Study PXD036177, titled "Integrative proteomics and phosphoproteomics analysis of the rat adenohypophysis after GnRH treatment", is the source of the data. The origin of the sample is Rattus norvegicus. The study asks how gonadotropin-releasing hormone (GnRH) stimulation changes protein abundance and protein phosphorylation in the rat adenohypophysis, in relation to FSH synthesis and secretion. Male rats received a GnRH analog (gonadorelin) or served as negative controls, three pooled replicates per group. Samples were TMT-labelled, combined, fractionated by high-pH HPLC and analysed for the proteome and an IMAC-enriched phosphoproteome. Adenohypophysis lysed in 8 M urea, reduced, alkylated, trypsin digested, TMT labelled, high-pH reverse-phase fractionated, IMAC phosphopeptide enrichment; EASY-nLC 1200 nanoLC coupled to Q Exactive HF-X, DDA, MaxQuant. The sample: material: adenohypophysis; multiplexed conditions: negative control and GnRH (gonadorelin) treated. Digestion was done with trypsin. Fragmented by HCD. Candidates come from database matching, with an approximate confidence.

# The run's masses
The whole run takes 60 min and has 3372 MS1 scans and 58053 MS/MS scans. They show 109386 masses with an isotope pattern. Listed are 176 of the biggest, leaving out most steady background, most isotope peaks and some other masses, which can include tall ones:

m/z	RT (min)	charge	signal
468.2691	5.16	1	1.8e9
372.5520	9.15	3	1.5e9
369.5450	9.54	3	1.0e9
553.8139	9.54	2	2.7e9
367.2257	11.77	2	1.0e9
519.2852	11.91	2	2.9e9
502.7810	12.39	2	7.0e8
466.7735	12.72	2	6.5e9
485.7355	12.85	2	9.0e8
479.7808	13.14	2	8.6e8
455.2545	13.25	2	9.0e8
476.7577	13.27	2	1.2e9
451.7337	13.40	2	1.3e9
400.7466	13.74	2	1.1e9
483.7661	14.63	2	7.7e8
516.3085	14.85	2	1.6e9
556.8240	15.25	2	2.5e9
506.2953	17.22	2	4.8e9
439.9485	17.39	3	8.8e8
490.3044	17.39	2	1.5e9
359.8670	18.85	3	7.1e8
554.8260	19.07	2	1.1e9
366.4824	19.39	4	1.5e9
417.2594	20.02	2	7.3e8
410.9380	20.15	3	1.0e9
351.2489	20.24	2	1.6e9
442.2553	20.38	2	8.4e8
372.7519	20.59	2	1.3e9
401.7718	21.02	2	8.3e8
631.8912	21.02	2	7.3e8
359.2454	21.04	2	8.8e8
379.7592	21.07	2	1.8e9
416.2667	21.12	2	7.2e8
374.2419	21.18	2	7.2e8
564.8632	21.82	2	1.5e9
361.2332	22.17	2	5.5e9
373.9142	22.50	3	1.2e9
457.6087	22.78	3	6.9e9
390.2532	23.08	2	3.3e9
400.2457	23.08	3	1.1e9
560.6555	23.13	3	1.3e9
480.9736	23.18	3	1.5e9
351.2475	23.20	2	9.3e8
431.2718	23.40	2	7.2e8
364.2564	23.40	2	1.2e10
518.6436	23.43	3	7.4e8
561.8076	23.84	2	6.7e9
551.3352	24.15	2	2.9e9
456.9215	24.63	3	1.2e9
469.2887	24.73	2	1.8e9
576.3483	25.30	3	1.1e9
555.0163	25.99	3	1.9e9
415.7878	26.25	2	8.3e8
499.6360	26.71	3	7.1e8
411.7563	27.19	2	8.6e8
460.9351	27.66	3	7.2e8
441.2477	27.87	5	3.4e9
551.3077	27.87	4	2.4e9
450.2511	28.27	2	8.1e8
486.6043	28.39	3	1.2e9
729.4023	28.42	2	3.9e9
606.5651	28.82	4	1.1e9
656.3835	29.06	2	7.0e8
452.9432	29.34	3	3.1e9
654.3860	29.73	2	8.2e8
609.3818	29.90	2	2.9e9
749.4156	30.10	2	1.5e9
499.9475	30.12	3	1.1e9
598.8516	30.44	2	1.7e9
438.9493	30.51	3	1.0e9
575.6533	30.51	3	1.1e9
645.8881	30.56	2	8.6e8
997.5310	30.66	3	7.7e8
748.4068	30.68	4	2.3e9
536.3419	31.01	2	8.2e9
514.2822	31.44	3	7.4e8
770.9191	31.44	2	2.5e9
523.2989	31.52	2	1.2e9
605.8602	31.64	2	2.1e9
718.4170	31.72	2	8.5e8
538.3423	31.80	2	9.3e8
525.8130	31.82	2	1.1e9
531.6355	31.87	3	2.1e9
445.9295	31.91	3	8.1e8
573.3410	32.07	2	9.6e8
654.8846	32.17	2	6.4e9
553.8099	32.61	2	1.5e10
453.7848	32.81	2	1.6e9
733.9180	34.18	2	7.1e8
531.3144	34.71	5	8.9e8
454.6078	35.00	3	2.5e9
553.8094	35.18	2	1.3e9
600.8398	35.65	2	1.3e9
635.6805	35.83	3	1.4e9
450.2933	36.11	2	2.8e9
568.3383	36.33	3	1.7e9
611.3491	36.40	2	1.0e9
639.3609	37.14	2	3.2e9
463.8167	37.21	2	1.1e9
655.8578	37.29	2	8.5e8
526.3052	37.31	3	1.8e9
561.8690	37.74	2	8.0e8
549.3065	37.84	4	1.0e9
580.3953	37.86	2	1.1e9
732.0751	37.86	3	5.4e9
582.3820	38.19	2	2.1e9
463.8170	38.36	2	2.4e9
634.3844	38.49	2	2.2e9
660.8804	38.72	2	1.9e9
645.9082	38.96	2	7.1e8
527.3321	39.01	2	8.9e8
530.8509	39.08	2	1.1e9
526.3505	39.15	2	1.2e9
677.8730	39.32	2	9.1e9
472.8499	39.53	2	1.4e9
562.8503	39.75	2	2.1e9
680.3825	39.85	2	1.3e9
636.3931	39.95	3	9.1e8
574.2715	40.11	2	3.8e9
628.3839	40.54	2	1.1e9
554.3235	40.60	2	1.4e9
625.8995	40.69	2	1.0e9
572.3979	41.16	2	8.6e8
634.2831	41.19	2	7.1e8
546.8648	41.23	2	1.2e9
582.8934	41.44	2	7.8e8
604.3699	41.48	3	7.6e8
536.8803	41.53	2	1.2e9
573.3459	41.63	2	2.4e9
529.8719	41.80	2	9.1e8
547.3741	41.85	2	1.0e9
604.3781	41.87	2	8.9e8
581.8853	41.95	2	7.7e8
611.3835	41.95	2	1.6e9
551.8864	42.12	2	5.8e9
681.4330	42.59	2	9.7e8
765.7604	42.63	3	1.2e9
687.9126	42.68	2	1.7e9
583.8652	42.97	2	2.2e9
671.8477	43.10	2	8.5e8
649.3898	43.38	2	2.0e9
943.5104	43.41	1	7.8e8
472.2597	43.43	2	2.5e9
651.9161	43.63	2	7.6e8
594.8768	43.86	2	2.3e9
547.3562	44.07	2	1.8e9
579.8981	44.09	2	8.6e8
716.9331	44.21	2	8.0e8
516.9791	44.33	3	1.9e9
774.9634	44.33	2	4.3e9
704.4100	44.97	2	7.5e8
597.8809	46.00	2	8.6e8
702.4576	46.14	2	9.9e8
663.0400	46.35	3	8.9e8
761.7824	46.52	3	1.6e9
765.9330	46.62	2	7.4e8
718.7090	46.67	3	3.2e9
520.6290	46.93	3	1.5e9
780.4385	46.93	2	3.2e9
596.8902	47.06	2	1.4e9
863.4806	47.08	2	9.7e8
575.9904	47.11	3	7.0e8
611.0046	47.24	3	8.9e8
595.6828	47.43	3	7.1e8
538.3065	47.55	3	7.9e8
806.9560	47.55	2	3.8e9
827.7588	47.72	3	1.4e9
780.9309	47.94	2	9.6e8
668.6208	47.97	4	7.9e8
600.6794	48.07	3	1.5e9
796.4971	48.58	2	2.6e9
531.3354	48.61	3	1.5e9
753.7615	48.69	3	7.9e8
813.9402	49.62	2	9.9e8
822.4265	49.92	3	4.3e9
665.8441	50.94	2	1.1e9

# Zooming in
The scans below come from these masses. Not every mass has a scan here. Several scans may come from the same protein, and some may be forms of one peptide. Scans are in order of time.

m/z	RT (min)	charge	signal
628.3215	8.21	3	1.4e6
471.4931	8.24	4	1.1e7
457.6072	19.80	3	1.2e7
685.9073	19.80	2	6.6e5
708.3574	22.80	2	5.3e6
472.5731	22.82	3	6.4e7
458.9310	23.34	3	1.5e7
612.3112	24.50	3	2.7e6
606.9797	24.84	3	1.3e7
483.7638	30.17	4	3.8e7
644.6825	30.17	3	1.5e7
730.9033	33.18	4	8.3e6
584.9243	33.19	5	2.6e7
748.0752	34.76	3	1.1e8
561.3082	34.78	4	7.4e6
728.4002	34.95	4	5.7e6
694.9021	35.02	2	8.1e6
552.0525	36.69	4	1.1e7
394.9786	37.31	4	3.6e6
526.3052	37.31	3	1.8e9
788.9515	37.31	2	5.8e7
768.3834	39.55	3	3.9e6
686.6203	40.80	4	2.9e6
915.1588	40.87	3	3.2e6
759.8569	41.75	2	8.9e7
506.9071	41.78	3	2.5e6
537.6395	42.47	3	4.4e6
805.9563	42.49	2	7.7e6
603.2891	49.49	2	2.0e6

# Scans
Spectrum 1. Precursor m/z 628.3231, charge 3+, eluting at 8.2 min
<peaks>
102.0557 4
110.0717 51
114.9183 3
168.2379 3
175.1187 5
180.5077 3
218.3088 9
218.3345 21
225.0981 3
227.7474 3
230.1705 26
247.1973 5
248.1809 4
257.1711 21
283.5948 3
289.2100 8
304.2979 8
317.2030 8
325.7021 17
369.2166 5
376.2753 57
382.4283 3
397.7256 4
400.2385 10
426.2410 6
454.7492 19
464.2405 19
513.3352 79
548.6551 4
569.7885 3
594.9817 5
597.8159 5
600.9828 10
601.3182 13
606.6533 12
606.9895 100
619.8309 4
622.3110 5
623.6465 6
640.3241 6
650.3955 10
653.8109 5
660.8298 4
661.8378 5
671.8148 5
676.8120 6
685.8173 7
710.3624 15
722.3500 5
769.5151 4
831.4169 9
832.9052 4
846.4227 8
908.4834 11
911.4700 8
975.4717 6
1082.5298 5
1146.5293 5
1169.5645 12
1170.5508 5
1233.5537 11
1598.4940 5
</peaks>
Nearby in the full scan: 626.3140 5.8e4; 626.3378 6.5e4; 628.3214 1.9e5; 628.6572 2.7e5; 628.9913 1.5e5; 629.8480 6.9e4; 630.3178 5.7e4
Call: (+229.16)-SM(+15.99)PPSTEGGGSHHK(+229.16)
Est. probability: 99%
From: Heterogeneous nuclear ribonucleoprotein L-like (Hnrnpll, A0ABK0M262)
Assignments: 376.2753 [y1] | 513.3352 [y2] | 257.1711 [y2^2] | 650.3955 [y3] | 325.7021 [y3^2] | 369.2166 [y4^2] | 397.7256 [y5^2] | 426.2410 [y6^2] | 908.4834 [y7] | 454.7492 [y7^2] | 569.7885 [y9^2] | 661.8378 [y11^2] | 710.3624 [y12^2] | 317.2030 [b1] | 464.2405 [b2] | 846.4227 [b6] | 975.4717 [b7] | 1146.5293 [b10] | 1233.5537 [b11] | 685.8173 [b12^2] | 400.2385 [b2-CH4SO] | 640.3241 [b4-H2O] | 911.4700 [b7-CH4SO] | 1082.5298 [b10-CH4SO] | 1169.5645 [b11-CH4SO] | 676.8120 [b12-H2O^2] | 289.2100 [a1] | 606.9895 [parent-CH4SO^3] | 622.3110 [parent-H2O^3] | 225.0981 [internal SH] | 102.0557 [imm. E] | 110.0717 [imm. H] | 230.1705 [intact tag]

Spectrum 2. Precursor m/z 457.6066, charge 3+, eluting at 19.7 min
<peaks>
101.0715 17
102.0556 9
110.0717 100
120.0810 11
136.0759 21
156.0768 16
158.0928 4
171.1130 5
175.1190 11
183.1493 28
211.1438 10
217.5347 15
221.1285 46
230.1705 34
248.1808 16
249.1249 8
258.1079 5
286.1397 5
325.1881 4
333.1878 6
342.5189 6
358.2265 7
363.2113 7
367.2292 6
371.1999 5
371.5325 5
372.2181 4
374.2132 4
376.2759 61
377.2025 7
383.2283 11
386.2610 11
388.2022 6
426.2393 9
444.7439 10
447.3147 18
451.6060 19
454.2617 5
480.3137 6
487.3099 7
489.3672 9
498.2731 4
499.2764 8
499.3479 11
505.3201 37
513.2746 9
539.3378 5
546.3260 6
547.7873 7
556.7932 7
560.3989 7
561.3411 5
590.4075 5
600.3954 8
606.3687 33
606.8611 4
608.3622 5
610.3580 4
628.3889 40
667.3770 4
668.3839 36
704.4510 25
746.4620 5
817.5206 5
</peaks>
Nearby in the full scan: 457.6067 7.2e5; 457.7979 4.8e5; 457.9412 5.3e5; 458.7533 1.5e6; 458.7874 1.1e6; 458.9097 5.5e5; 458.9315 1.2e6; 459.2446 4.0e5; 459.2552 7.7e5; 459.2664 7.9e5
Call: (+229.16)-GVLEHTEK(+229.16)
Est. probability: 99%
From: Synaptosomal-associated protein 29 (Snap29, Q9Z2P6)
Assignments: 376.2759 [y1] | 505.3201 [y2] | 606.3687 [y3] | 372.2181 [y4^2] | 386.2610 [b2] | 499.3479 [b3] | 628.3889 [b4] | 383.2283 [b5^2] | 498.2731 [b7^2] | 487.3099 [y2-H2O] | 363.2113 [y4-H2O^2] | 600.3954 [a4] | 451.6060 [parent-H2O^3] | 102.0556 [imm. E] | 110.0717 [imm. H] | 230.1705 [intact tag]

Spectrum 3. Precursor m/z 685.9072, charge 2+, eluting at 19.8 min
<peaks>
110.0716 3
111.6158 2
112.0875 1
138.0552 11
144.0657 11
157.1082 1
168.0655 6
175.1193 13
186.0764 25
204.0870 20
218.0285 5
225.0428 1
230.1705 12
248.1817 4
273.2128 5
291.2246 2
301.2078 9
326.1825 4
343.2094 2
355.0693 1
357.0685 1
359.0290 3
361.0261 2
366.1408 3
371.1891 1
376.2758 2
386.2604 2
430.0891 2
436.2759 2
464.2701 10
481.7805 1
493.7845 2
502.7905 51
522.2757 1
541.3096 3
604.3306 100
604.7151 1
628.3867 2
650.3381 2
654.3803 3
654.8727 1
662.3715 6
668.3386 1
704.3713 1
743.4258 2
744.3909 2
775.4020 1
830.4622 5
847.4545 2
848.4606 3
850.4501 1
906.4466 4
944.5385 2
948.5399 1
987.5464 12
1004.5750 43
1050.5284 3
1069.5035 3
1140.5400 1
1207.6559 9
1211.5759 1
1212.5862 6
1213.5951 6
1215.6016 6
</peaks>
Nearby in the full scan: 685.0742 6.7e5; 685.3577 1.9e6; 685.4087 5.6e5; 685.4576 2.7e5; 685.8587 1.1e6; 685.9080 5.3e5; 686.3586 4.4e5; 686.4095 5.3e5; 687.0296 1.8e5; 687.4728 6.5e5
Same neutral mass as scan 2, at another charge and at about the same time. Shared peaks include scan 2's b2, b4 and y1.
Call: (+229.16)-GVLEHTEK(+229.16)
Est. probability: 90%
From: Synaptosomal-associated protein 29 (Snap29, Q9Z2P6)
Assignments: 376.2758 [y1] | 743.4258 [y4] | 386.2604 [b2] | 628.3867 [b4] | 110.0716 [imm. H] | 230.1705 [intact tag]

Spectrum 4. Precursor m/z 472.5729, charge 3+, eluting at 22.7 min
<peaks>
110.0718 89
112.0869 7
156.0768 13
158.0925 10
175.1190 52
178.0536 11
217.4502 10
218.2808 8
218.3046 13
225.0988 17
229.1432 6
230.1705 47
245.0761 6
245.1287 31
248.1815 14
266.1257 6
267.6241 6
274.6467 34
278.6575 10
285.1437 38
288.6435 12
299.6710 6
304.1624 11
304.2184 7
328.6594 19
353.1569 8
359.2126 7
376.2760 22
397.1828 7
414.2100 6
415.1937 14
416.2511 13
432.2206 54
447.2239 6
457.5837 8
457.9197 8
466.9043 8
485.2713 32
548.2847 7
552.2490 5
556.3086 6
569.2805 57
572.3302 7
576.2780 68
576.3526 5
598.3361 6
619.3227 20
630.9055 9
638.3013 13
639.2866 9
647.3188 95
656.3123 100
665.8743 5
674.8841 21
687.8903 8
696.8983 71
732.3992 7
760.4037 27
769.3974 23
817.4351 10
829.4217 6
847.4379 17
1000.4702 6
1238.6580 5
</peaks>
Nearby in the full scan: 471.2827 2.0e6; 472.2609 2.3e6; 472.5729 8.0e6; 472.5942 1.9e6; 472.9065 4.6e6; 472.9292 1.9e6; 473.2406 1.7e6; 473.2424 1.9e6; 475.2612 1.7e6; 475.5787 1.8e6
Call: (+229.16)-WC(+57.02)ALSHQER
Est. probability: 99%
From: Serotransferrin (Tf, P12346)
Assignments: 175.1190 [y1] | 304.1624 [y2] | 432.2206 [y3] | 569.2805 [y4] | 285.1437 [y4^2] | 656.3123 [y5] | 328.6594 [y5^2] | 769.3974 [y6] | 1000.4702 [y8] | 416.2511 [b1] | 576.2780 [b2] | 647.3188 [b3] | 760.4037 [b4] | 847.4379 [b5] | 158.0925 [y1-NH3] | 414.2100 [y3-H2O] | 415.1937 [y3-NH3] | 552.2490 [y4-NH3] | 638.3013 [y5-H2O] | 639.2866 [y5-NH3] | 829.4217 [b5-H2O] | 548.2847 [a2] | 619.3227 [a3] | 225.0988 [internal SH] | 266.1257 [internal HQ] | 353.1569 [internal SHQ] | 110.0718 [imm. H] | 112.0869 [imm. R-NH3] | 230.1705 [intact tag]

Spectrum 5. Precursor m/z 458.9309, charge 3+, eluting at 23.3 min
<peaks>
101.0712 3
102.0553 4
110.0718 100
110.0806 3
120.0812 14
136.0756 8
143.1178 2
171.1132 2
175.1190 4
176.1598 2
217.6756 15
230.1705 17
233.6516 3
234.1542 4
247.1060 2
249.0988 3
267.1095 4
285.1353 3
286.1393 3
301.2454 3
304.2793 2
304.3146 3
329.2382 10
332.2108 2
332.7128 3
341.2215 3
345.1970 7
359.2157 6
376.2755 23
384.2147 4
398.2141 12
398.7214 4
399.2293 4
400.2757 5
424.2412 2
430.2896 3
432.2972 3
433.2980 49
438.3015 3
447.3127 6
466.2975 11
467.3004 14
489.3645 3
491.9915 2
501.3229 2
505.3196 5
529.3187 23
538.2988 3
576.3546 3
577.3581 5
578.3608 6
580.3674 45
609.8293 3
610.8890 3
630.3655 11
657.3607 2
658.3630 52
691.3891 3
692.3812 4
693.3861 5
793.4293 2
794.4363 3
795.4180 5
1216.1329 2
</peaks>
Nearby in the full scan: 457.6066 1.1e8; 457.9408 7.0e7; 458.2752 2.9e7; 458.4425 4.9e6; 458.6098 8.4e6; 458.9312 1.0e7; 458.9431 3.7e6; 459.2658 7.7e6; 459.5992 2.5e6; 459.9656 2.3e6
Call: (+229.16)-VAQ(+0.98)EHFGK(+229.16)
Est. probability: 99%
From: Serotransferrin (Tf, P12346)
Assignments: 376.2755 [y1] | 433.2980 [y2] | 580.3674 [y3] | 359.2157 [y4^2] | 329.2382 [b1] | 400.2757 [b2] | 529.3187 [b3] | 658.3630 [b4] | 795.4180 [b5] | 398.2141 [b5^2] | 301.2454 [a1] | 501.3229 [a3] | 630.3655 [a4] | 249.0988 [internal EH-H2O] | 267.1095 [internal EH] | 285.1353 [internal HF] | 102.0553 [imm. E] | 110.0718 [imm. H] | 120.0812 [imm. F] | 230.1705 [intact tag]

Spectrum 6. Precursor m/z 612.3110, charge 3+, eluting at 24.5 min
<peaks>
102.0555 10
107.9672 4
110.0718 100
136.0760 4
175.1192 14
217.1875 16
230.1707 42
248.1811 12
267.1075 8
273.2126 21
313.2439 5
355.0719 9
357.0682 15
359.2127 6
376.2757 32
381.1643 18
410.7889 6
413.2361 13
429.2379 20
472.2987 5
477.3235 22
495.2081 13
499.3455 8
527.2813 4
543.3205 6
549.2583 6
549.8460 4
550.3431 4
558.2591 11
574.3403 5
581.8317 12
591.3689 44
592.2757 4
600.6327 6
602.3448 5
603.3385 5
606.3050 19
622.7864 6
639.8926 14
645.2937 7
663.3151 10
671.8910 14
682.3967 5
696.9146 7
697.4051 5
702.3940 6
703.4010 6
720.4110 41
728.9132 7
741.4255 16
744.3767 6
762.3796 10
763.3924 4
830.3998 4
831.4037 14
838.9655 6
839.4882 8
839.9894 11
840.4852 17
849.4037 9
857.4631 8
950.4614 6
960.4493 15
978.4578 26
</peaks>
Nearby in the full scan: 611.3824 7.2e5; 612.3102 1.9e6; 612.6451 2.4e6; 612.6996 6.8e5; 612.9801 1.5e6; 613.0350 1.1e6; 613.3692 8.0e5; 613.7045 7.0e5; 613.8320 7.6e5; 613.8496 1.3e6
Call: (+229.16)-W(+15.99)C(+57.02)AVSEHENTK(+229.16)
Est. probability: 90%
From: Serotransferrin (Tf, P12346)
Assignments: 376.2757 [y1] | 477.3235 [y2] | 591.3689 [y3] | 720.4110 [y4] | 857.4631 [y5] | 429.2379 [y5^2] | 592.2757 [b2] | 663.3151 [b3] | 762.3796 [b4] | 849.4037 [b5] | 978.4578 [b6] | 558.2591 [b7^2] | 622.7864 [b8^2] | 574.3403 [y3-NH3] | 702.3940 [y4-H2O] | 645.2937 [b3-H2O] | 744.3767 [b4-H2O] | 831.4037 [b5-H2O] | 960.4493 [b6-H2O] | 549.2583 [b7-H2O^2] | 950.4614 [a6] | 606.3050 [parent-H2O^3] | 267.1075 [internal EH] | 102.0555 [imm. E] | 110.0718 [imm. H] | 230.1707 [intact tag]

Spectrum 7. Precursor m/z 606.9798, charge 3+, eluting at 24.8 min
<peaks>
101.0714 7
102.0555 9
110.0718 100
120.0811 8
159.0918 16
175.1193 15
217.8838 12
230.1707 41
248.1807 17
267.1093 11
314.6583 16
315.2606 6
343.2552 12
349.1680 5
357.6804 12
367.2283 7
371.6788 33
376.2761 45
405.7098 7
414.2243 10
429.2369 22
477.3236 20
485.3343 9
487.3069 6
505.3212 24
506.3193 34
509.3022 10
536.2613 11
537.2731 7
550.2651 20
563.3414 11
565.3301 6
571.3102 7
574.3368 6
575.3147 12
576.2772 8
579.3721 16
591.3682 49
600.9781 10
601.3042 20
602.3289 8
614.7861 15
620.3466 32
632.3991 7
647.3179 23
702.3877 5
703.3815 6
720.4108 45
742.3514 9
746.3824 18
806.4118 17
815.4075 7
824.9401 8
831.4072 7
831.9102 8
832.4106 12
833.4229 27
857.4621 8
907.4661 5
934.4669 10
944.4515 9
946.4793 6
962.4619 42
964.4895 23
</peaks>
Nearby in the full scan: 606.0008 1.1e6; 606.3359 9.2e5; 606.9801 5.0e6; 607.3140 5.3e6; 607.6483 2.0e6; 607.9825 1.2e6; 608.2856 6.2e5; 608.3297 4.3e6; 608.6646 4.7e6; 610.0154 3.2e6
Against scan 6, the neutral mass is about 15.99 Da lighter. Shared peaks include scan 6's y1, y2, y3, y4, y5 and y5^2. Moved by the same mass: that scan's b2 to 576.2772, b3 to 647.3179, b4 to 746.3824, b5 to 833.4229, b6 to 962.4619.
Call: (+229.16)-WC(+57.02)AVSEHENTK(+229.16)
Est. probability: 99%
From: Serotransferrin (Tf, P12346)
Assignments: 376.2761 [y1] | 477.3236 [y2] | 591.3682 [y3] | 720.4108 [y4] | 857.4621 [y5] | 429.2369 [y5^2] | 537.2731 [y7^2] | 576.2772 [b2] | 647.3179 [b3] | 746.3824 [b4] | 833.4229 [b5] | 962.4619 [b6] | 550.2651 [b7^2] | 614.7861 [b8^2] | 574.3368 [y3-NH3] | 703.3815 [y4-NH3] | 815.4075 [b5-H2O] | 944.4515 [b6-H2O] | 934.4669 [a6] | 600.9781 [parent-H2O^3] | 601.3042 [parent-NH3^3] | 267.1093 [internal EH] | 102.0555 [imm. E] | 110.0718 [imm. H] | 159.0918 [imm. W] | 230.1707 [intact tag]

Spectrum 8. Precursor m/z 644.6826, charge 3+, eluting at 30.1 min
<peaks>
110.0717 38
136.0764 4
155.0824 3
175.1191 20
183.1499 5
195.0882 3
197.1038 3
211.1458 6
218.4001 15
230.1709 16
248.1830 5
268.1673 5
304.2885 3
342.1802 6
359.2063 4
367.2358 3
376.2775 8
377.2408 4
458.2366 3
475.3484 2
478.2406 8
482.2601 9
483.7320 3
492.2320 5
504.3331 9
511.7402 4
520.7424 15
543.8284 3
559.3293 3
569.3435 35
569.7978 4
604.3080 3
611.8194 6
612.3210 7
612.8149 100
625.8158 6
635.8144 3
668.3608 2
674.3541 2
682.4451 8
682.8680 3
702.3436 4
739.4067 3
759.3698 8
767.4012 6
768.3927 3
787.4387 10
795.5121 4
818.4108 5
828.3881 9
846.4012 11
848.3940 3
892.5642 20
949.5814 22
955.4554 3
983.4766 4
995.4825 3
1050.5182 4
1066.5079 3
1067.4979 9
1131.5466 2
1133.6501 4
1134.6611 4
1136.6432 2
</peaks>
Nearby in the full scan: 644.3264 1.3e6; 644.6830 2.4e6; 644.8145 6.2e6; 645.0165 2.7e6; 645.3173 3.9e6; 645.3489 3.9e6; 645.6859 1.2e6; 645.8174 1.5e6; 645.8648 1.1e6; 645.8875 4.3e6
Call: (+229.16)-HDGYGSHGPLLPLPSR
Est. probability: 99%
From: Heterogeneous nuclear ribonucleoprotein L-like (Hnrnpll, A0ABK0M262)
Assignments: 175.1191 [y1] | 359.2063 [y3] | 569.3435 [y5] | 795.5121 [y7] | 892.5642 [y8] | 949.5814 [y9] | 543.8284 [y10^2] | 367.2358 [b1] | 482.2601 [b2] | 702.3436 [b4] | 759.3698 [b5] | 846.4012 [b6] | 492.2320 [b7^2] | 520.7424 [b8^2] | 625.8158 [b10^2] | 342.1802 [y3-NH3] | 828.3881 [b6-H2O] | 511.7402 [b8-H2O^2] | 674.3541 [a4] | 155.0824 [internal GP] | 183.1499 [internal PL-CO] | 195.0882 [internal HG] | 211.1458 [internal PL] | 268.1673 [internal GPL] | 110.0717 [imm. H] | 136.0764 [imm. Y] | 230.1709 [intact tag]

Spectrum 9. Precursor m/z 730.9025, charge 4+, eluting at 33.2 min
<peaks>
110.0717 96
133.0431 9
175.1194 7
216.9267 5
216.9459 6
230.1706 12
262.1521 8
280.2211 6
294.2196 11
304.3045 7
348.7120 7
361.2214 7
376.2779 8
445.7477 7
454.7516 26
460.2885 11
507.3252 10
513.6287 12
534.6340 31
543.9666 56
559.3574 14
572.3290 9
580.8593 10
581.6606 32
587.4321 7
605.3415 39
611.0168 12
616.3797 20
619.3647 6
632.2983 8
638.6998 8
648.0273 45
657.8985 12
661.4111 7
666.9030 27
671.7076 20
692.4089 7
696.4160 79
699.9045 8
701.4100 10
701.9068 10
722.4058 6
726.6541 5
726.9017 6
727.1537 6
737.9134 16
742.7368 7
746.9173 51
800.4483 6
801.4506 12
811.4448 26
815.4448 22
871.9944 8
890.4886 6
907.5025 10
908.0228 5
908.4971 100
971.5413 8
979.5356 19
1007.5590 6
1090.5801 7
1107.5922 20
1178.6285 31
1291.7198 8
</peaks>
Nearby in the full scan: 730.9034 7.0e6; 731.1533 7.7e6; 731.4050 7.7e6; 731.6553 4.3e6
Call: (+229.16)-K(+229.16)PVTEFATC(+57.02)HLAQAPN(+0.98)HVVVSR
Est. probability: 99%
From: Serotransferrin (Tf, P12346)
Assignments: 175.1194 [y1] | 262.1521 [y2] | 361.2214 [y3] | 460.2885 [y4] | 559.3574 [y5] | 696.4160 [y6] | 348.7120 [y6^2] | 811.4448 [y7] | 908.4971 [y8] | 454.7516 [y8^2] | 979.5356 [y9] | 1107.5922 [y10] | 1178.6285 [y11] | 1291.7198 [y12] | 587.4321 [b1] | 294.2196 [b1^2] | 507.3252 [b5^2] | 580.8593 [b6^2] | 616.3797 [b7^2] | 666.9030 [b8^2] | 746.9173 [b9^2] | 815.4448 [b10^2] | 543.9666 [b10^3] | 871.9944 [b11^2] | 581.6606 [b11^3] | 907.5025 [b12^2] | 605.3415 [b12^3] | 971.5413 [b13^2] | 648.0273 [b13^3] | 671.7076 [b14^3] | 890.4886 [y8-H2O] | 445.7477 [y8-H2O^2] | 657.8985 [b8-H2O^2] | 737.9134 [b9-H2O^2] | 726.6541 [parent-NH3^4] | 110.0717 [imm. H] | 133.0431 [imm. C(cam)] | 230.1706 [intact tag] | 726.9017 [parent-NH3^4+i] | 727.1537 [parent-NH3^4+2i]

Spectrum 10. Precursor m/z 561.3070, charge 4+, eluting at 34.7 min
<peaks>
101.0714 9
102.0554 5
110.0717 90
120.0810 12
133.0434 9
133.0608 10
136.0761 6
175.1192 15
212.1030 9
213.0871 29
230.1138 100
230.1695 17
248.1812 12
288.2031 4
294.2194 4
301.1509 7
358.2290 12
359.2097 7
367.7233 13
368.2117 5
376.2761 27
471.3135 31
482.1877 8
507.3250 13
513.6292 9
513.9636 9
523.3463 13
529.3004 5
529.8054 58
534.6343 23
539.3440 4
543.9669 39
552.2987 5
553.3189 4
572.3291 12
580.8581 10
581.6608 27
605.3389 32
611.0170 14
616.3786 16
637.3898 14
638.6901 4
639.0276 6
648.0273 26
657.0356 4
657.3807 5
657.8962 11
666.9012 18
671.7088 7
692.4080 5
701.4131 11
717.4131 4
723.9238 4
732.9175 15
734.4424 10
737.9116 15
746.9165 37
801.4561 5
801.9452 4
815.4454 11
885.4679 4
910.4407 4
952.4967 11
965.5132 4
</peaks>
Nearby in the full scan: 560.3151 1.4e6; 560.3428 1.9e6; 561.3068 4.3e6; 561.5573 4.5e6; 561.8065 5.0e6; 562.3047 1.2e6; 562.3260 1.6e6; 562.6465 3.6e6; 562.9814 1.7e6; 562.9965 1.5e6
Relative to scan 9, the neutral mass is about 678.38 Da lighter. Recurring here: scan 9's b8^2, b9^2, b10^2, b10^3, b11^3, b12^3, b13^3 and b14^3. Moved by the same mass: scan 9's y7 to 133.0608 (y1 here), y8 to 230.1138 (y2 here), y9 to 301.1509 (y3 here).
Call: (+229.16)-K(+229.16)PVTEFATC(+57.02)HLAQAPN
Est. probability: 99%
From: Serotransferrin (Tf, P12346)
Assignments: 133.0608 [y1] | 230.1138 [y2] | 301.1509 [y3] | 294.2194 [b1^2] | 507.3250 [b5^2] | 580.8581 [b6^2] | 616.3786 [b7^2] | 666.9012 [b8^2] | 746.9165 [b9^2] | 815.4454 [b10^2] | 543.9669 [b10^3] | 581.6608 [b11^3] | 605.3389 [b12^3] | 648.0273 [b13^3] | 671.7088 [b14^3] | 212.1030 [y2-H2O] | 213.0871 [y2-NH3] | 657.8962 [b8-H2O^2] | 737.9116 [b9-H2O^2] | 101.0714 [imm. Q] | 102.0554 [imm. E] | 110.0717 [imm. H] | 120.0810 [imm. F] | 133.0434 [imm. C(cam)] | 230.1695 [intact tag]

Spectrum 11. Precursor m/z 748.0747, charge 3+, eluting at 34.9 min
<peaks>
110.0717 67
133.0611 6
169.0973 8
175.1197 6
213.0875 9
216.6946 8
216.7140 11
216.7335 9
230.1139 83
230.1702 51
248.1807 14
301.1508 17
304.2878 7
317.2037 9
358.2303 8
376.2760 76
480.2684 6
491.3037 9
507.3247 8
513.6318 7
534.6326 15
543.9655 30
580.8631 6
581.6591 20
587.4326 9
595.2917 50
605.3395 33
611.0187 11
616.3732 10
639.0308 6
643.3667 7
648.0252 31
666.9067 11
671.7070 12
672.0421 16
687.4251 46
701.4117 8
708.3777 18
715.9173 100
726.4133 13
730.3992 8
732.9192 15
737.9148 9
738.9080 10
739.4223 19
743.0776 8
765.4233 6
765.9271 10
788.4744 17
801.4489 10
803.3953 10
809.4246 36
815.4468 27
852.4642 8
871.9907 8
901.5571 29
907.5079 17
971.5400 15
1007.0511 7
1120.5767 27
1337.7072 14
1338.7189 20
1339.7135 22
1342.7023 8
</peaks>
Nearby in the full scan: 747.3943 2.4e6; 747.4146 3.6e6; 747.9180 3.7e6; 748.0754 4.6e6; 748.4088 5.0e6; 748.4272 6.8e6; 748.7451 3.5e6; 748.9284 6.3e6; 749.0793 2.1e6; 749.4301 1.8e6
Same neutral mass as scan 10, at another charge and at about the same time. The peaks in common include that scan's b5^2, b6^2, b7^2, b8^2, b10^2, y1, y2 and y3.
Call: (+229.16)-K(+229.16)PVTEFATC(+57.02)HLAQAPN
Est. probability: 99%
From: Serotransferrin (Tf, P12346)
Assignments: 133.0611 [y1] | 230.1139 [y2] | 301.1508 [y3] | 587.4326 [b1] | 507.3247 [b5^2] | 580.8631 [b6^2] | 616.3732 [b7^2] | 666.9067 [b8^2] | 815.4468 [b10^2] | 871.9907 [b11^2] | 907.5079 [b12^2] | 971.5400 [b13^2] | 1007.0511 [b14^2] | 213.0875 [y2-NH3] | 737.9148 [b9-H2O^2] | 110.0717 [imm. H] | 230.1702 [intact tag]

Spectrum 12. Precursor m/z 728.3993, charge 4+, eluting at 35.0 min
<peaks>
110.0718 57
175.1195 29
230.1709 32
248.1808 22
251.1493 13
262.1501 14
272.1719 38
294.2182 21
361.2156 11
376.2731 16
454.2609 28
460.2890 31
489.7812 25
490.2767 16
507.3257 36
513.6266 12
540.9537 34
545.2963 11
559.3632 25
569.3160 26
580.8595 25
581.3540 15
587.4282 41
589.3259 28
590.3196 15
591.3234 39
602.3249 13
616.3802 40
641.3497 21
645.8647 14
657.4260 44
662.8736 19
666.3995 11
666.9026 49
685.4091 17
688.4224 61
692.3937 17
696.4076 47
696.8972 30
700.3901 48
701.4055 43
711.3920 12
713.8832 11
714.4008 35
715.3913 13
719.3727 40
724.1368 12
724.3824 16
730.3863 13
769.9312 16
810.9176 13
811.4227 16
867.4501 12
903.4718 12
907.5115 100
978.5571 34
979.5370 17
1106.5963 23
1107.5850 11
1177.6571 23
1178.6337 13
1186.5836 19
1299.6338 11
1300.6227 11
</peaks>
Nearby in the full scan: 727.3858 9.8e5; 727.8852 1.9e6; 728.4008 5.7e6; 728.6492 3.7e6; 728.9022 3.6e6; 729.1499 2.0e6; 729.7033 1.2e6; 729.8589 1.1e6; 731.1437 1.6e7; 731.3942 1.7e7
Relative to scan 9, this peptide measures about 10.01 Da lighter. Recurring here: that scan's b7^2, b8^2, y1, y2, y3, y4, y5 and y6.
Call: (+229.16)-K(+229.16)PVTEFATC(+47.98)HLAQAPNHVVVSR
Est. probability: 90%
From: Serotransferrin (Tf, P12346)
Assignments: 175.1195 [y1] | 262.1501 [y2] | 361.2156 [y3] | 460.2890 [y4] | 559.3632 [y5] | 696.4076 [y6] | 907.5115 [y8] | 454.2609 [y8^2] | 978.5571 [y9] | 489.7812 [y9^2] | 1106.5963 [y10] | 1177.6571 [y11] | 589.3259 [y11^2] | 645.8647 [y12^2] | 714.4008 [y13^2] | 587.4282 [b1] | 294.2182 [b1^2] | 507.3257 [b5^2] | 580.8595 [b6^2] | 616.3802 [b7^2] | 666.9026 [b8^2] | 810.9176 [b10^2] | 540.9537 [b10^3] | 602.3249 [b12^3] | 545.2963 [y10-NH3^2] | 724.1368 [parent-NH3^4] | 251.1493 [internal HL] | 110.0718 [imm. H] | 230.1709 [intact tag] | 724.3824 [parent-NH3^4+i] | 811.4227 [b10^2+i]

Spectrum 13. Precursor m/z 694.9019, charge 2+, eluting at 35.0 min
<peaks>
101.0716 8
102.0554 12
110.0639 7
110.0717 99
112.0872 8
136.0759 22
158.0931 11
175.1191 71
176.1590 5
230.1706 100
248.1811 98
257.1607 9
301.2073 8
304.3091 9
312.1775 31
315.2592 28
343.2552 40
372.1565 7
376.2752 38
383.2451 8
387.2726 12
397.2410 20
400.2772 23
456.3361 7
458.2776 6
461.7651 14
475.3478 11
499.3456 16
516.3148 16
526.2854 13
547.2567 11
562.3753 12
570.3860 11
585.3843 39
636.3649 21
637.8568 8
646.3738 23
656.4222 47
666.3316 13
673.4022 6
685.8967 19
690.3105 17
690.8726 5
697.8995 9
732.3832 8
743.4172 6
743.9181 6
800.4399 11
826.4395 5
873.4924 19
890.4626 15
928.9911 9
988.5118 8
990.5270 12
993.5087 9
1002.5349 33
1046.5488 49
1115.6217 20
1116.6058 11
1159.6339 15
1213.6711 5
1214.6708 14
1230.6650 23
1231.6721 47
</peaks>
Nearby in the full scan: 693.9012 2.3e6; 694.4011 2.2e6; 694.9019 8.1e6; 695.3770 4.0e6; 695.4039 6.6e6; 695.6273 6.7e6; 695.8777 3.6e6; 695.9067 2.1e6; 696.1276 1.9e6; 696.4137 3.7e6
Call: (+229.16)-IGVASSEELVR
Est. probability: 99%
From: Synaptosomal-associated protein 29 (Snap29, Q9Z2P6)
Assignments: 175.1191 [y1] | 387.2726 [y3] | 516.3148 [y4] | 732.3832 [y6] | 890.4626 [y8] | 1046.5488 [y10] | 343.2552 [b1] | 400.2772 [b2] | 499.3456 [b3] | 570.3860 [b4] | 873.4924 [b7] | 1002.5349 [b8] | 1115.6217 [b9] | 158.0931 [y1-NH3] | 257.1607 [y2-NH3] | 315.2592 [a1] | 685.8967 [parent-H2O^2] | 102.0554 [imm. E] | 112.0872 [imm. R-NH3] | 230.1706 [intact tag]

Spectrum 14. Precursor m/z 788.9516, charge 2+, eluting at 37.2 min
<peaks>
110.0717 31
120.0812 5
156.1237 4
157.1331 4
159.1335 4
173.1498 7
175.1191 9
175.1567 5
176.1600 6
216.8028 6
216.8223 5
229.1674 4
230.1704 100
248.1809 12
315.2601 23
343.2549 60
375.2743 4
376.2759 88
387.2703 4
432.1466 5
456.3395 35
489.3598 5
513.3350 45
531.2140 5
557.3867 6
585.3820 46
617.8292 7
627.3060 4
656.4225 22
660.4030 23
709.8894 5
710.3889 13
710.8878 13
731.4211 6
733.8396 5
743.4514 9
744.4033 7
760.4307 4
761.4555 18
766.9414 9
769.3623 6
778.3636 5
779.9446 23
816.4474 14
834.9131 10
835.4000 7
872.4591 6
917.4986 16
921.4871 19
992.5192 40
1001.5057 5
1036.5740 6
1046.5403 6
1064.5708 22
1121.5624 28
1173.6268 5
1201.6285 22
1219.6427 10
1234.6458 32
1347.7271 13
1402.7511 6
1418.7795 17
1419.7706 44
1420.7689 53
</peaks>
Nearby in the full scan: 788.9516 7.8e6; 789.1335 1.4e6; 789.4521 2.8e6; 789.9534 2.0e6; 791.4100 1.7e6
Call: (+229.16)-LLEAC(+57.02)TFHK(+229.16)
Est. probability: 99%
From: Serotransferrin (Tf, P12346)
Assignments: 376.2759 [y1] | 513.3350 [y2] | 660.4030 [y3] | 761.4555 [y4] | 921.4871 [y5] | 992.5192 [y6] | 1121.5624 [y7] | 1234.6458 [y8] | 617.8292 [y8^2] | 343.2549 [b1] | 456.3395 [b2] | 585.3820 [b3] | 656.4225 [b4] | 816.4474 [b5] | 917.4986 [b6] | 1064.5708 [b7] | 1201.6285 [b8] | 315.2601 [a1] | 557.3867 [a3] | 1036.5740 [a7] | 1173.6268 [a8] | 779.9446 [parent-H2O^2] | 110.0717 [imm. H] | 120.0812 [imm. F] | 230.1704 [intact tag]

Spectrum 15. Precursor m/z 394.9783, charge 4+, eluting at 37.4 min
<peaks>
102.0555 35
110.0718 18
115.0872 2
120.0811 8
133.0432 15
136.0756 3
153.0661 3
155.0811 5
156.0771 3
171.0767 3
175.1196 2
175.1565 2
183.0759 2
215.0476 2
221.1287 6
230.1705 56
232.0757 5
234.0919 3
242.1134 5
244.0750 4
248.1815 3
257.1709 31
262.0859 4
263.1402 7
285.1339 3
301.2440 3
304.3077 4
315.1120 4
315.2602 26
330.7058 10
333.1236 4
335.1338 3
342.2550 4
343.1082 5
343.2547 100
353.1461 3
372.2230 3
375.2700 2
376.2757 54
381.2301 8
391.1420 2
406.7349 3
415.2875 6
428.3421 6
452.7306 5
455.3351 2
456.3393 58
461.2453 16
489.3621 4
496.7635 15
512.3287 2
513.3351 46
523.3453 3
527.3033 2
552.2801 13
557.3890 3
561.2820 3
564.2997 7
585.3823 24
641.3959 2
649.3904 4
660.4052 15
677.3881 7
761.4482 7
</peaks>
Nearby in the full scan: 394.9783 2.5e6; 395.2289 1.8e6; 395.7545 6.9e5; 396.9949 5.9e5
The same neutral mass as scan 14, at another charge and at about the same time. Shared peaks include scan 14's b1, b2, b3, y1, y2, y3 and y4.
Call: (+229.16)-LLEAC(+57.02)TFHK(+229.16)
Est. probability: 99%
From: Serotransferrin (Tf, P12346)
Assignments: 376.2757 [y1] | 513.3351 [y2] | 257.1709 [y2^2] | 660.4052 [y3] | 330.7058 [y3^2] | 761.4482 [y4] | 381.2301 [y4^2] | 461.2453 [y5^2] | 496.7635 [y6^2] | 561.2820 [y7^2] | 343.2547 [b1] | 456.3393 [b2] | 585.3823 [b3] | 372.2230 [y4-H2O^2] | 452.7306 [y5-NH3^2] | 552.2801 [y7-H2O^2] | 315.2602 [a1] | 428.3421 [a2] | 557.3890 [a3] | 232.0757 [internal AC(+57.02)] | 234.0919 [internal C(+57.02)T-CO] | 244.0750 [internal C(+57.02)T-H2O] | 262.0859 [internal C(+57.02)T] | 285.1339 [internal FH] | 315.1120 [internal AC(+57.02)T-H2O] | 333.1236 [internal AC(+57.02)T] | 102.0555 [imm. E] | 110.0718 [imm. H] | 120.0811 [imm. F] | 133.0432 [imm. C(cam)] | 230.1705 [intact tag]

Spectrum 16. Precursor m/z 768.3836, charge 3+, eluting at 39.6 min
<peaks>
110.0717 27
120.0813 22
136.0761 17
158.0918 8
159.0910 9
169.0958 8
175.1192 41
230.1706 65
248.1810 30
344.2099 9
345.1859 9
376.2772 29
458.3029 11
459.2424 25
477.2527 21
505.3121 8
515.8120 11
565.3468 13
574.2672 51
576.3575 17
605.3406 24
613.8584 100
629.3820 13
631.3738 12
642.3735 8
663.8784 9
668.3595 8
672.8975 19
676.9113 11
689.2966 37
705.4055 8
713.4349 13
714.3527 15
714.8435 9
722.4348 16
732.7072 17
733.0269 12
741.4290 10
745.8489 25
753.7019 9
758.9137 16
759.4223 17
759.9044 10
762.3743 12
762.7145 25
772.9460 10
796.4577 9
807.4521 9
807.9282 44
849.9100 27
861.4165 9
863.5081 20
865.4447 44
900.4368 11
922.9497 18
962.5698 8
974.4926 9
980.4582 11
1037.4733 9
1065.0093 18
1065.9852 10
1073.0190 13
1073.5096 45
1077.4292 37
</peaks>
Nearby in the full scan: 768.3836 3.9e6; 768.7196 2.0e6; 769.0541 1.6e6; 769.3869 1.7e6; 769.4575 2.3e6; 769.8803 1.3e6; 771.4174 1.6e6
Call: (+229.16)-NDN(+0.98)DSWDYTK(+229.16)PYLGR
Est. probability: 99%
From: Heterogeneous nuclear ribonucleoprotein L-like (Hnrnpll, A0ABK0M262)
Assignments: 175.1192 [y1] | 605.3406 [y5] | 613.8584 [y8^2] | 807.9282 [y11^2] | 865.4447 [y12^2] | 922.9497 [y13^2] | 980.4582 [y14^2] | 344.2099 [b1] | 459.2424 [b2] | 574.2672 [b3] | 689.2966 [b4] | 1077.4292 [b7] | 849.9100 [b10^2] | 1065.0093 [b14^2] | 158.0918 [y1-NH3] | 762.3743 [parent-H2O^3] | 762.7145 [parent-NH3^3] | 136.0761 [imm. Y] | 159.0910 [imm. W] | 230.1706 [intact tag]

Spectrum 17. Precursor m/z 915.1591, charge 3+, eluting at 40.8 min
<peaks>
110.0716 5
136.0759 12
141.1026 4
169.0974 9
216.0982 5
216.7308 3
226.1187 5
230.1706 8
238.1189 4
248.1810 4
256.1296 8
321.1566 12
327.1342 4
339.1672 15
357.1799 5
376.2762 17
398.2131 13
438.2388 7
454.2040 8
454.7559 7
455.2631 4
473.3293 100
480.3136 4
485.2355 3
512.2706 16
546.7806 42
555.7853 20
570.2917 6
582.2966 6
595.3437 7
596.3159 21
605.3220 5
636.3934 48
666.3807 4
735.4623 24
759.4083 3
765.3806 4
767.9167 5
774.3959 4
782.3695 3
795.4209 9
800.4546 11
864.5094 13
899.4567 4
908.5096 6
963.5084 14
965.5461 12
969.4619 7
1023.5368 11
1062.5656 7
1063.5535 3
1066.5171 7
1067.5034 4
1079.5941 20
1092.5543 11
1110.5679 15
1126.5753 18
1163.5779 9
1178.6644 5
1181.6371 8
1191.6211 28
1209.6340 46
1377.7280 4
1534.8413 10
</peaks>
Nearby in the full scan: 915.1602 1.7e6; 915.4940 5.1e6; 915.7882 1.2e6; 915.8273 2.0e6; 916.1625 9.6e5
Call: (+229.16)-LHDAELDSVPASTVNTEVYPK(+229.16)
Est. probability: 99%
From: Synaptosomal-associated protein 29 (Snap29, Q9Z2P6)
Assignments: 376.2762 [y1] | 473.3293 [y2] | 636.3934 [y3] | 735.4623 [y4] | 864.5094 [y5] | 965.5461 [y6] | 1079.5941 [y7] | 1178.6644 [y8] | 1534.8413 [y12] | 767.9167 [y12^2] | 480.3136 [b2] | 595.3437 [b3] | 666.3807 [b4] | 795.4209 [b5] | 398.2131 [b5^2] | 908.5096 [b6] | 454.7559 [b6^2] | 1023.5368 [b7] | 512.2706 [b7^2] | 1110.5679 [b8] | 555.7853 [b8^2] | 1209.6340 [b9] | 605.3220 [b9^2] | 1377.7280 [b11] | 1062.5656 [y7-NH3] | 759.4083 [y12-NH3^2] | 1092.5543 [b8-H2O] | 546.7806 [b8-H2O^2] | 1191.6211 [b9-H2O] | 596.3159 [b9-H2O^2] | 774.3959 [b13-H2O^2] | 1181.6371 [a9] | 141.1026 [internal PA-CO] | 169.0974 [internal PA] | 216.0982 [internal NT] | 238.1189 [internal PAS-H2O] | 256.1296 [internal PAS] | 357.1799 [internal PAST] | 570.2917 [internal PASTVN] | 110.0716 [imm. H] | 136.0759 [imm. Y] | 230.1706 [intact tag]

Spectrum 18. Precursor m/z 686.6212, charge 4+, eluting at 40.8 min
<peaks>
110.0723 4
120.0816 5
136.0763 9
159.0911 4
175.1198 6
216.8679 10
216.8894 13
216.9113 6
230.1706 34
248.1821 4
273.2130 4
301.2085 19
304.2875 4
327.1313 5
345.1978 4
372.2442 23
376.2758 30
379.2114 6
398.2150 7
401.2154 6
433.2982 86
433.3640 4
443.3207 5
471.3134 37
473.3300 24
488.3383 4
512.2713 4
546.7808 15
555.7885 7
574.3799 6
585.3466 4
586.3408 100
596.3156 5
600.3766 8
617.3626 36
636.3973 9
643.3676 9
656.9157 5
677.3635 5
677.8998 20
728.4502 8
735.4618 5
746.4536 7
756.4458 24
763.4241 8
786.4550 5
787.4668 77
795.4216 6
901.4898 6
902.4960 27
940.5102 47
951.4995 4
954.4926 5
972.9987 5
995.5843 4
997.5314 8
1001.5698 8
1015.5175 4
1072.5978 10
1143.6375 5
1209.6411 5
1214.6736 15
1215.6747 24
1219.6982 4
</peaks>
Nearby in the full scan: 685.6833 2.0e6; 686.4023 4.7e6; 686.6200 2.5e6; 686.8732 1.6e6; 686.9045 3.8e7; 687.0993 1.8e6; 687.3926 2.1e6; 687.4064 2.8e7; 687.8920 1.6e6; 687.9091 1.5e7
The same neutral mass as scan 17, at another charge and at about the same time. Recurring here: that scan's b5^2, b7^2, b8^2, b9, y1, y2, y3 and y4.
Call: (+229.16)-LHDAELDSVPASTVNTEVYPK(+229.16)
Est. probability: 90%
From: Synaptosomal-associated protein 29 (Snap29, Q9Z2P6)
Assignments: 376.2758 [y1] | 473.3300 [y2] | 636.3973 [y3] | 735.4618 [y4] | 795.4216 [b5] | 398.2150 [b5^2] | 512.2713 [b7^2] | 555.7885 [b8^2] | 1209.6411 [b9] | 546.7808 [b8-H2O^2] | 596.3156 [b9-H2O^2] | 110.0723 [imm. H] | 136.0763 [imm. Y] | 230.1706 [intact tag]

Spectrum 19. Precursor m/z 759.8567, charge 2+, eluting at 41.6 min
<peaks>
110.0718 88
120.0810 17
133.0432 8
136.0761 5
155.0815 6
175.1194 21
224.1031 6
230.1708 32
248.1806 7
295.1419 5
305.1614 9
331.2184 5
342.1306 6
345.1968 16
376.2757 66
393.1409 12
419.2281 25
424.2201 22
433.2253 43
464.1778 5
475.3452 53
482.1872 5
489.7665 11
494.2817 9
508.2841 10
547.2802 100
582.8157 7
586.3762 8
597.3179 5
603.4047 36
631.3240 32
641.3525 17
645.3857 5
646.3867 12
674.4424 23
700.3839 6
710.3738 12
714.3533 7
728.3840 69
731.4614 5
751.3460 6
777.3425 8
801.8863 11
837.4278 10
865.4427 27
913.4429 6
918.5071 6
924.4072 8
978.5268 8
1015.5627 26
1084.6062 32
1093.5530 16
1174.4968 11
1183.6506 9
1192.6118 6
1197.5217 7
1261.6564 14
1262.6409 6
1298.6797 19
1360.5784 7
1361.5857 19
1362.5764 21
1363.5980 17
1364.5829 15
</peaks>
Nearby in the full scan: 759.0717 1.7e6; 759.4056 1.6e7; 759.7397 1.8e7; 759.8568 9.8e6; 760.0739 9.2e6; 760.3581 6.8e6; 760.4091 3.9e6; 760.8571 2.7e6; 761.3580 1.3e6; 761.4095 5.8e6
Call: (+229.16)-DC(+57.02)TGNFC(+57.02)LFR
Est. probability: 90%
From: Serotransferrin (Tf, P12346)
Assignments: 175.1194 [y1] | 913.4429 [y7] | 1174.4968 [y9] | 345.1968 [b1] | 777.3425 [b5] | 924.4072 [b6] | 1197.5217 [b8] | 305.1614 [y2-NH3] | 751.3460 [parent-NH3^2] | 120.0810 [imm. F] | 133.0432 [imm. C(cam)] | 230.1708 [intact tag]

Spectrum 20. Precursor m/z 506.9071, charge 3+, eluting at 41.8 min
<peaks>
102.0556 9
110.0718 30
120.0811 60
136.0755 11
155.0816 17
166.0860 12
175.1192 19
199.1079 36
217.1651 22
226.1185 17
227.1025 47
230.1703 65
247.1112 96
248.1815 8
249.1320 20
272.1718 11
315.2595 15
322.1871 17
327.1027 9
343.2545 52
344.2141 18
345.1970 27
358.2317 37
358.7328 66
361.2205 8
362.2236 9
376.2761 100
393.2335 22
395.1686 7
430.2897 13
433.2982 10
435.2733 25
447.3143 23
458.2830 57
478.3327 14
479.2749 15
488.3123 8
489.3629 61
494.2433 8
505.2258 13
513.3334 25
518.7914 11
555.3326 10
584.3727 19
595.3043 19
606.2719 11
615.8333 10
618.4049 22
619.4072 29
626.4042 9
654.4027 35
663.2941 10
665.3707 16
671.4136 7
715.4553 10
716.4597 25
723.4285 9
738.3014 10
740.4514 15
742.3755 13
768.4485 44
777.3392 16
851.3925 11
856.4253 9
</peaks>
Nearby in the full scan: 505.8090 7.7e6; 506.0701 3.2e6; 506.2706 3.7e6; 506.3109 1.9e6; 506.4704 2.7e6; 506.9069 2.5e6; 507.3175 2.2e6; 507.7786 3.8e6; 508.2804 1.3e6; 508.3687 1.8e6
Same neutral mass as scan 19, at another charge and at about the same time. The peaks in common include that scan's b1, b5 and y1.
Call: (+229.16)-DC(+57.02)TGNFC(+57.02)LFR
Est. probability: 99%
From: Serotransferrin (Tf, P12346)
Assignments: 175.1192 [y1] | 322.1871 [y2] | 435.2733 [y3] | 595.3043 [y4] | 742.3755 [y5] | 856.4253 [y6] | 345.1970 [b1] | 505.2258 [b2] | 606.2719 [b3] | 663.2941 [b4] | 777.3392 [b5] | 120.0811 [imm. F] | 230.1703 [intact tag]

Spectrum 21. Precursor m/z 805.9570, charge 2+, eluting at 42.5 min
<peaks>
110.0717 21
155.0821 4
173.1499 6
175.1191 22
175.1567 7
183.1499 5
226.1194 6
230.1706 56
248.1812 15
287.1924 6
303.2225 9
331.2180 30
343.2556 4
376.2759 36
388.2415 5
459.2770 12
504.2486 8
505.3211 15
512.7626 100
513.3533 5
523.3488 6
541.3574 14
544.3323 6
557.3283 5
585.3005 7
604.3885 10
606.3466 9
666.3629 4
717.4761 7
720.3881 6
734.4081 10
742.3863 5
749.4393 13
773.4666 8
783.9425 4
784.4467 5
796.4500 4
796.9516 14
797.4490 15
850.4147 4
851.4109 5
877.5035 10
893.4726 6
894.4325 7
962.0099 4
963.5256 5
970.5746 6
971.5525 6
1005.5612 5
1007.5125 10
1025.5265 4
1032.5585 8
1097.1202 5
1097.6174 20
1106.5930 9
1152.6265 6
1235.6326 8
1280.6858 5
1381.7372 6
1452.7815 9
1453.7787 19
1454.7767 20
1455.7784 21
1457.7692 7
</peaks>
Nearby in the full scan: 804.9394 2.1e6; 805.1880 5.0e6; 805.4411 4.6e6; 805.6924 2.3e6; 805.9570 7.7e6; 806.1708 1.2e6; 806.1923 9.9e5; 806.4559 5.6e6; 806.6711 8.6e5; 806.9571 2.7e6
Call: (+229.16)-TGAFQC(+57.02)LVEK(+229.16)
Est. probability: 99%
From: Serotransferrin (Tf, P12346)
Assignments: 376.2759 [y1] | 505.3211 [y2] | 604.3885 [y3] | 717.4761 [y4] | 877.5035 [y5] | 1005.5612 [y6] | 1152.6265 [y7] | 1280.6858 [y9] | 331.2180 [b1] | 388.2415 [b2] | 459.2770 [b3] | 606.3466 [b4] | 734.4081 [b5] | 894.4325 [b6] | 1007.5125 [b7] | 1106.5930 [b8] | 1235.6326 [b9] | 303.2225 [a1] | 796.9516 [parent-H2O^2] | 797.4490 [parent-NH3^2] | 230.1706 [intact tag]

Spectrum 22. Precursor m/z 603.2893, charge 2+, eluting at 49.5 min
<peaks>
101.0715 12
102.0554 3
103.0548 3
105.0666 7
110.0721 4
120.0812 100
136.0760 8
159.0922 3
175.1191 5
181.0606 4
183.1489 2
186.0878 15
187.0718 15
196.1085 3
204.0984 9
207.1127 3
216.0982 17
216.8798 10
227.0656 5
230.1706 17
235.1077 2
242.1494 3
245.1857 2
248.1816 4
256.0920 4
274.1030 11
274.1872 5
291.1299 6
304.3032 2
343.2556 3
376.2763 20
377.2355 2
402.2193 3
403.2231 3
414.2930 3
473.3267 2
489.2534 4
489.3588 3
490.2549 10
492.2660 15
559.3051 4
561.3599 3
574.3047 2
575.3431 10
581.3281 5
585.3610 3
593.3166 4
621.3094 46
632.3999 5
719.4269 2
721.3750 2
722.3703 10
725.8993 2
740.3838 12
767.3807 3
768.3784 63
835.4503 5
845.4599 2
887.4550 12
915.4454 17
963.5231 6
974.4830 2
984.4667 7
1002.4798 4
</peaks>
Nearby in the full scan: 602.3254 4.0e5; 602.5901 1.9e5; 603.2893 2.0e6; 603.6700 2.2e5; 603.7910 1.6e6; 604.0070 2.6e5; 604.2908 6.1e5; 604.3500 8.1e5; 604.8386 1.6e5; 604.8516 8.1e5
Call: (+229.16)-FDEFFSQG
Est. probability: 99%
From: Serotransferrin (Tf, P12346)
Assignments: 204.0984 [y2] | 291.1299 [y3] | 377.2355 [b1] | 492.2660 [b2] | 621.3094 [b3] | 768.3784 [b4] | 915.4454 [b5] | 1002.4798 [b6] | 186.0878 [y2-H2O] | 187.0718 [y2-NH3] | 274.1030 [y3-NH3] | 984.4667 [b6-H2O] | 593.3166 [a3] | 740.3838 [a4] | 887.4550 [a5] | 974.4830 [a6] | 207.1127 [internal FS-CO] | 216.0982 [internal SQ] | 235.1077 [internal FS] | 101.0715 [imm. Q] | 102.0554 [imm. E] | 120.0812 [imm. F] | 230.1706 [intact tag]

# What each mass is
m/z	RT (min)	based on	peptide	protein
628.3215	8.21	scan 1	(+229.16)-SM(+15.99)PPSTEGGGSHHK(+229.16)	Hnrnpll
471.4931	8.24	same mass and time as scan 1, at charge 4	(+229.16)-SM(+15.99)PPSTEGGGSHHK(+229.16)	Hnrnpll
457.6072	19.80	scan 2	(+229.16)-GVLEHTEK(+229.16)	Snap29
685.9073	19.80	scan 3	(+229.16)-GVLEHTEK(+229.16)	Snap29
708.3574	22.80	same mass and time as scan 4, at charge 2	(+229.16)-WC(+57.02)ALSHQER	Tf
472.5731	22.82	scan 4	(+229.16)-WC(+57.02)ALSHQER	Tf
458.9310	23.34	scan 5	(+229.16)-VAQ(+0.98)EHFGK(+229.16)	Tf
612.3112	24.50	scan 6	(+229.16)-W(+15.99)C(+57.02)AVSEHENTK(+229.16)	Tf
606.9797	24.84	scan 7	(+229.16)-WC(+57.02)AVSEHENTK(+229.16)	Tf
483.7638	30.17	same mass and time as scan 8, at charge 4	(+229.16)-HDGYGSHGPLLPLPSR	Hnrnpll
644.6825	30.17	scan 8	(+229.16)-HDGYGSHGPLLPLPSR	Hnrnpll
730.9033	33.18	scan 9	(+229.16)-K(+229.16)PVTEFATC(+57.02)HLAQAPN(+0.98)HVVVSR	Tf
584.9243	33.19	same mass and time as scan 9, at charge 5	(+229.16)-K(+229.16)PVTEFATC(+57.02)HLAQAPN(+0.98)HVVVSR	Tf
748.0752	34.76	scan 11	(+229.16)-K(+229.16)PVTEFATC(+57.02)HLAQAPN	Tf
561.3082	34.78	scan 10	(+229.16)-K(+229.16)PVTEFATC(+57.02)HLAQAPN	Tf
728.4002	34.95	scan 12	(+229.16)-K(+229.16)PVTEFATC(+47.98)HLAQAPNHVVVSR	Tf
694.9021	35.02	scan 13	(+229.16)-IGVASSEELVR	Snap29
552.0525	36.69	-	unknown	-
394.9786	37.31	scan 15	(+229.16)-LLEAC(+57.02)TFHK(+229.16)	Tf
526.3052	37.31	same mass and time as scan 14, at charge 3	(+229.16)-LLEAC(+57.02)TFHK(+229.16)	Tf
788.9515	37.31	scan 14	(+229.16)-LLEAC(+57.02)TFHK(+229.16)	Tf
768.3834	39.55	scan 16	(+229.16)-NDN(+0.98)DSWDYTK(+229.16)PYLGR	Hnrnpll
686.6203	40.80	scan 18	(+229.16)-LHDAELDSVPASTVNTEVYPK(+229.16)	Snap29
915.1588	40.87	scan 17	(+229.16)-LHDAELDSVPASTVNTEVYPK(+229.16)	Snap29
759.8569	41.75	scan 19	(+229.16)-DC(+57.02)TGNFC(+57.02)LFR	Tf
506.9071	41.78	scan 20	(+229.16)-DC(+57.02)TGNFC(+57.02)LFR	Tf
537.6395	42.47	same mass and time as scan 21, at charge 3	(+229.16)-TGAFQC(+57.02)LVEK(+229.16)	Tf
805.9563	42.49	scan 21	(+229.16)-TGAFQC(+57.02)LVEK(+229.16)	Tf
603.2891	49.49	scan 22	(+229.16)-FDEFFSQG	Tf

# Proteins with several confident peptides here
- Scans 1, 8 and 16: 3 peptides of Heterogeneous nuclear ribonucleoprotein L-like (Hnrnpll, A0ABK0M262). These scans cover residues 107-120, 301-315 and 337-352 of its 591 residues.
- Scans 2, 3, 13, 17 and 18: 3 peptides of Synaptosomal-associated protein 29 (Snap29, Q9Z2P6). These scans cover residues 73-83, 86-93 and 170-190 of its 257 residues.
- Scans 4, 5, 6, 7, 9, 10, 11, 12, 14, 15, 19, 20, 21 and 22: 9 peptides of Serotransferrin (Tf, P12346). These scans cover residues 27-37, 288-295, 362-370, 497-504, 537-546, 588-609, 633-642 and 689-697 of its 698 residues.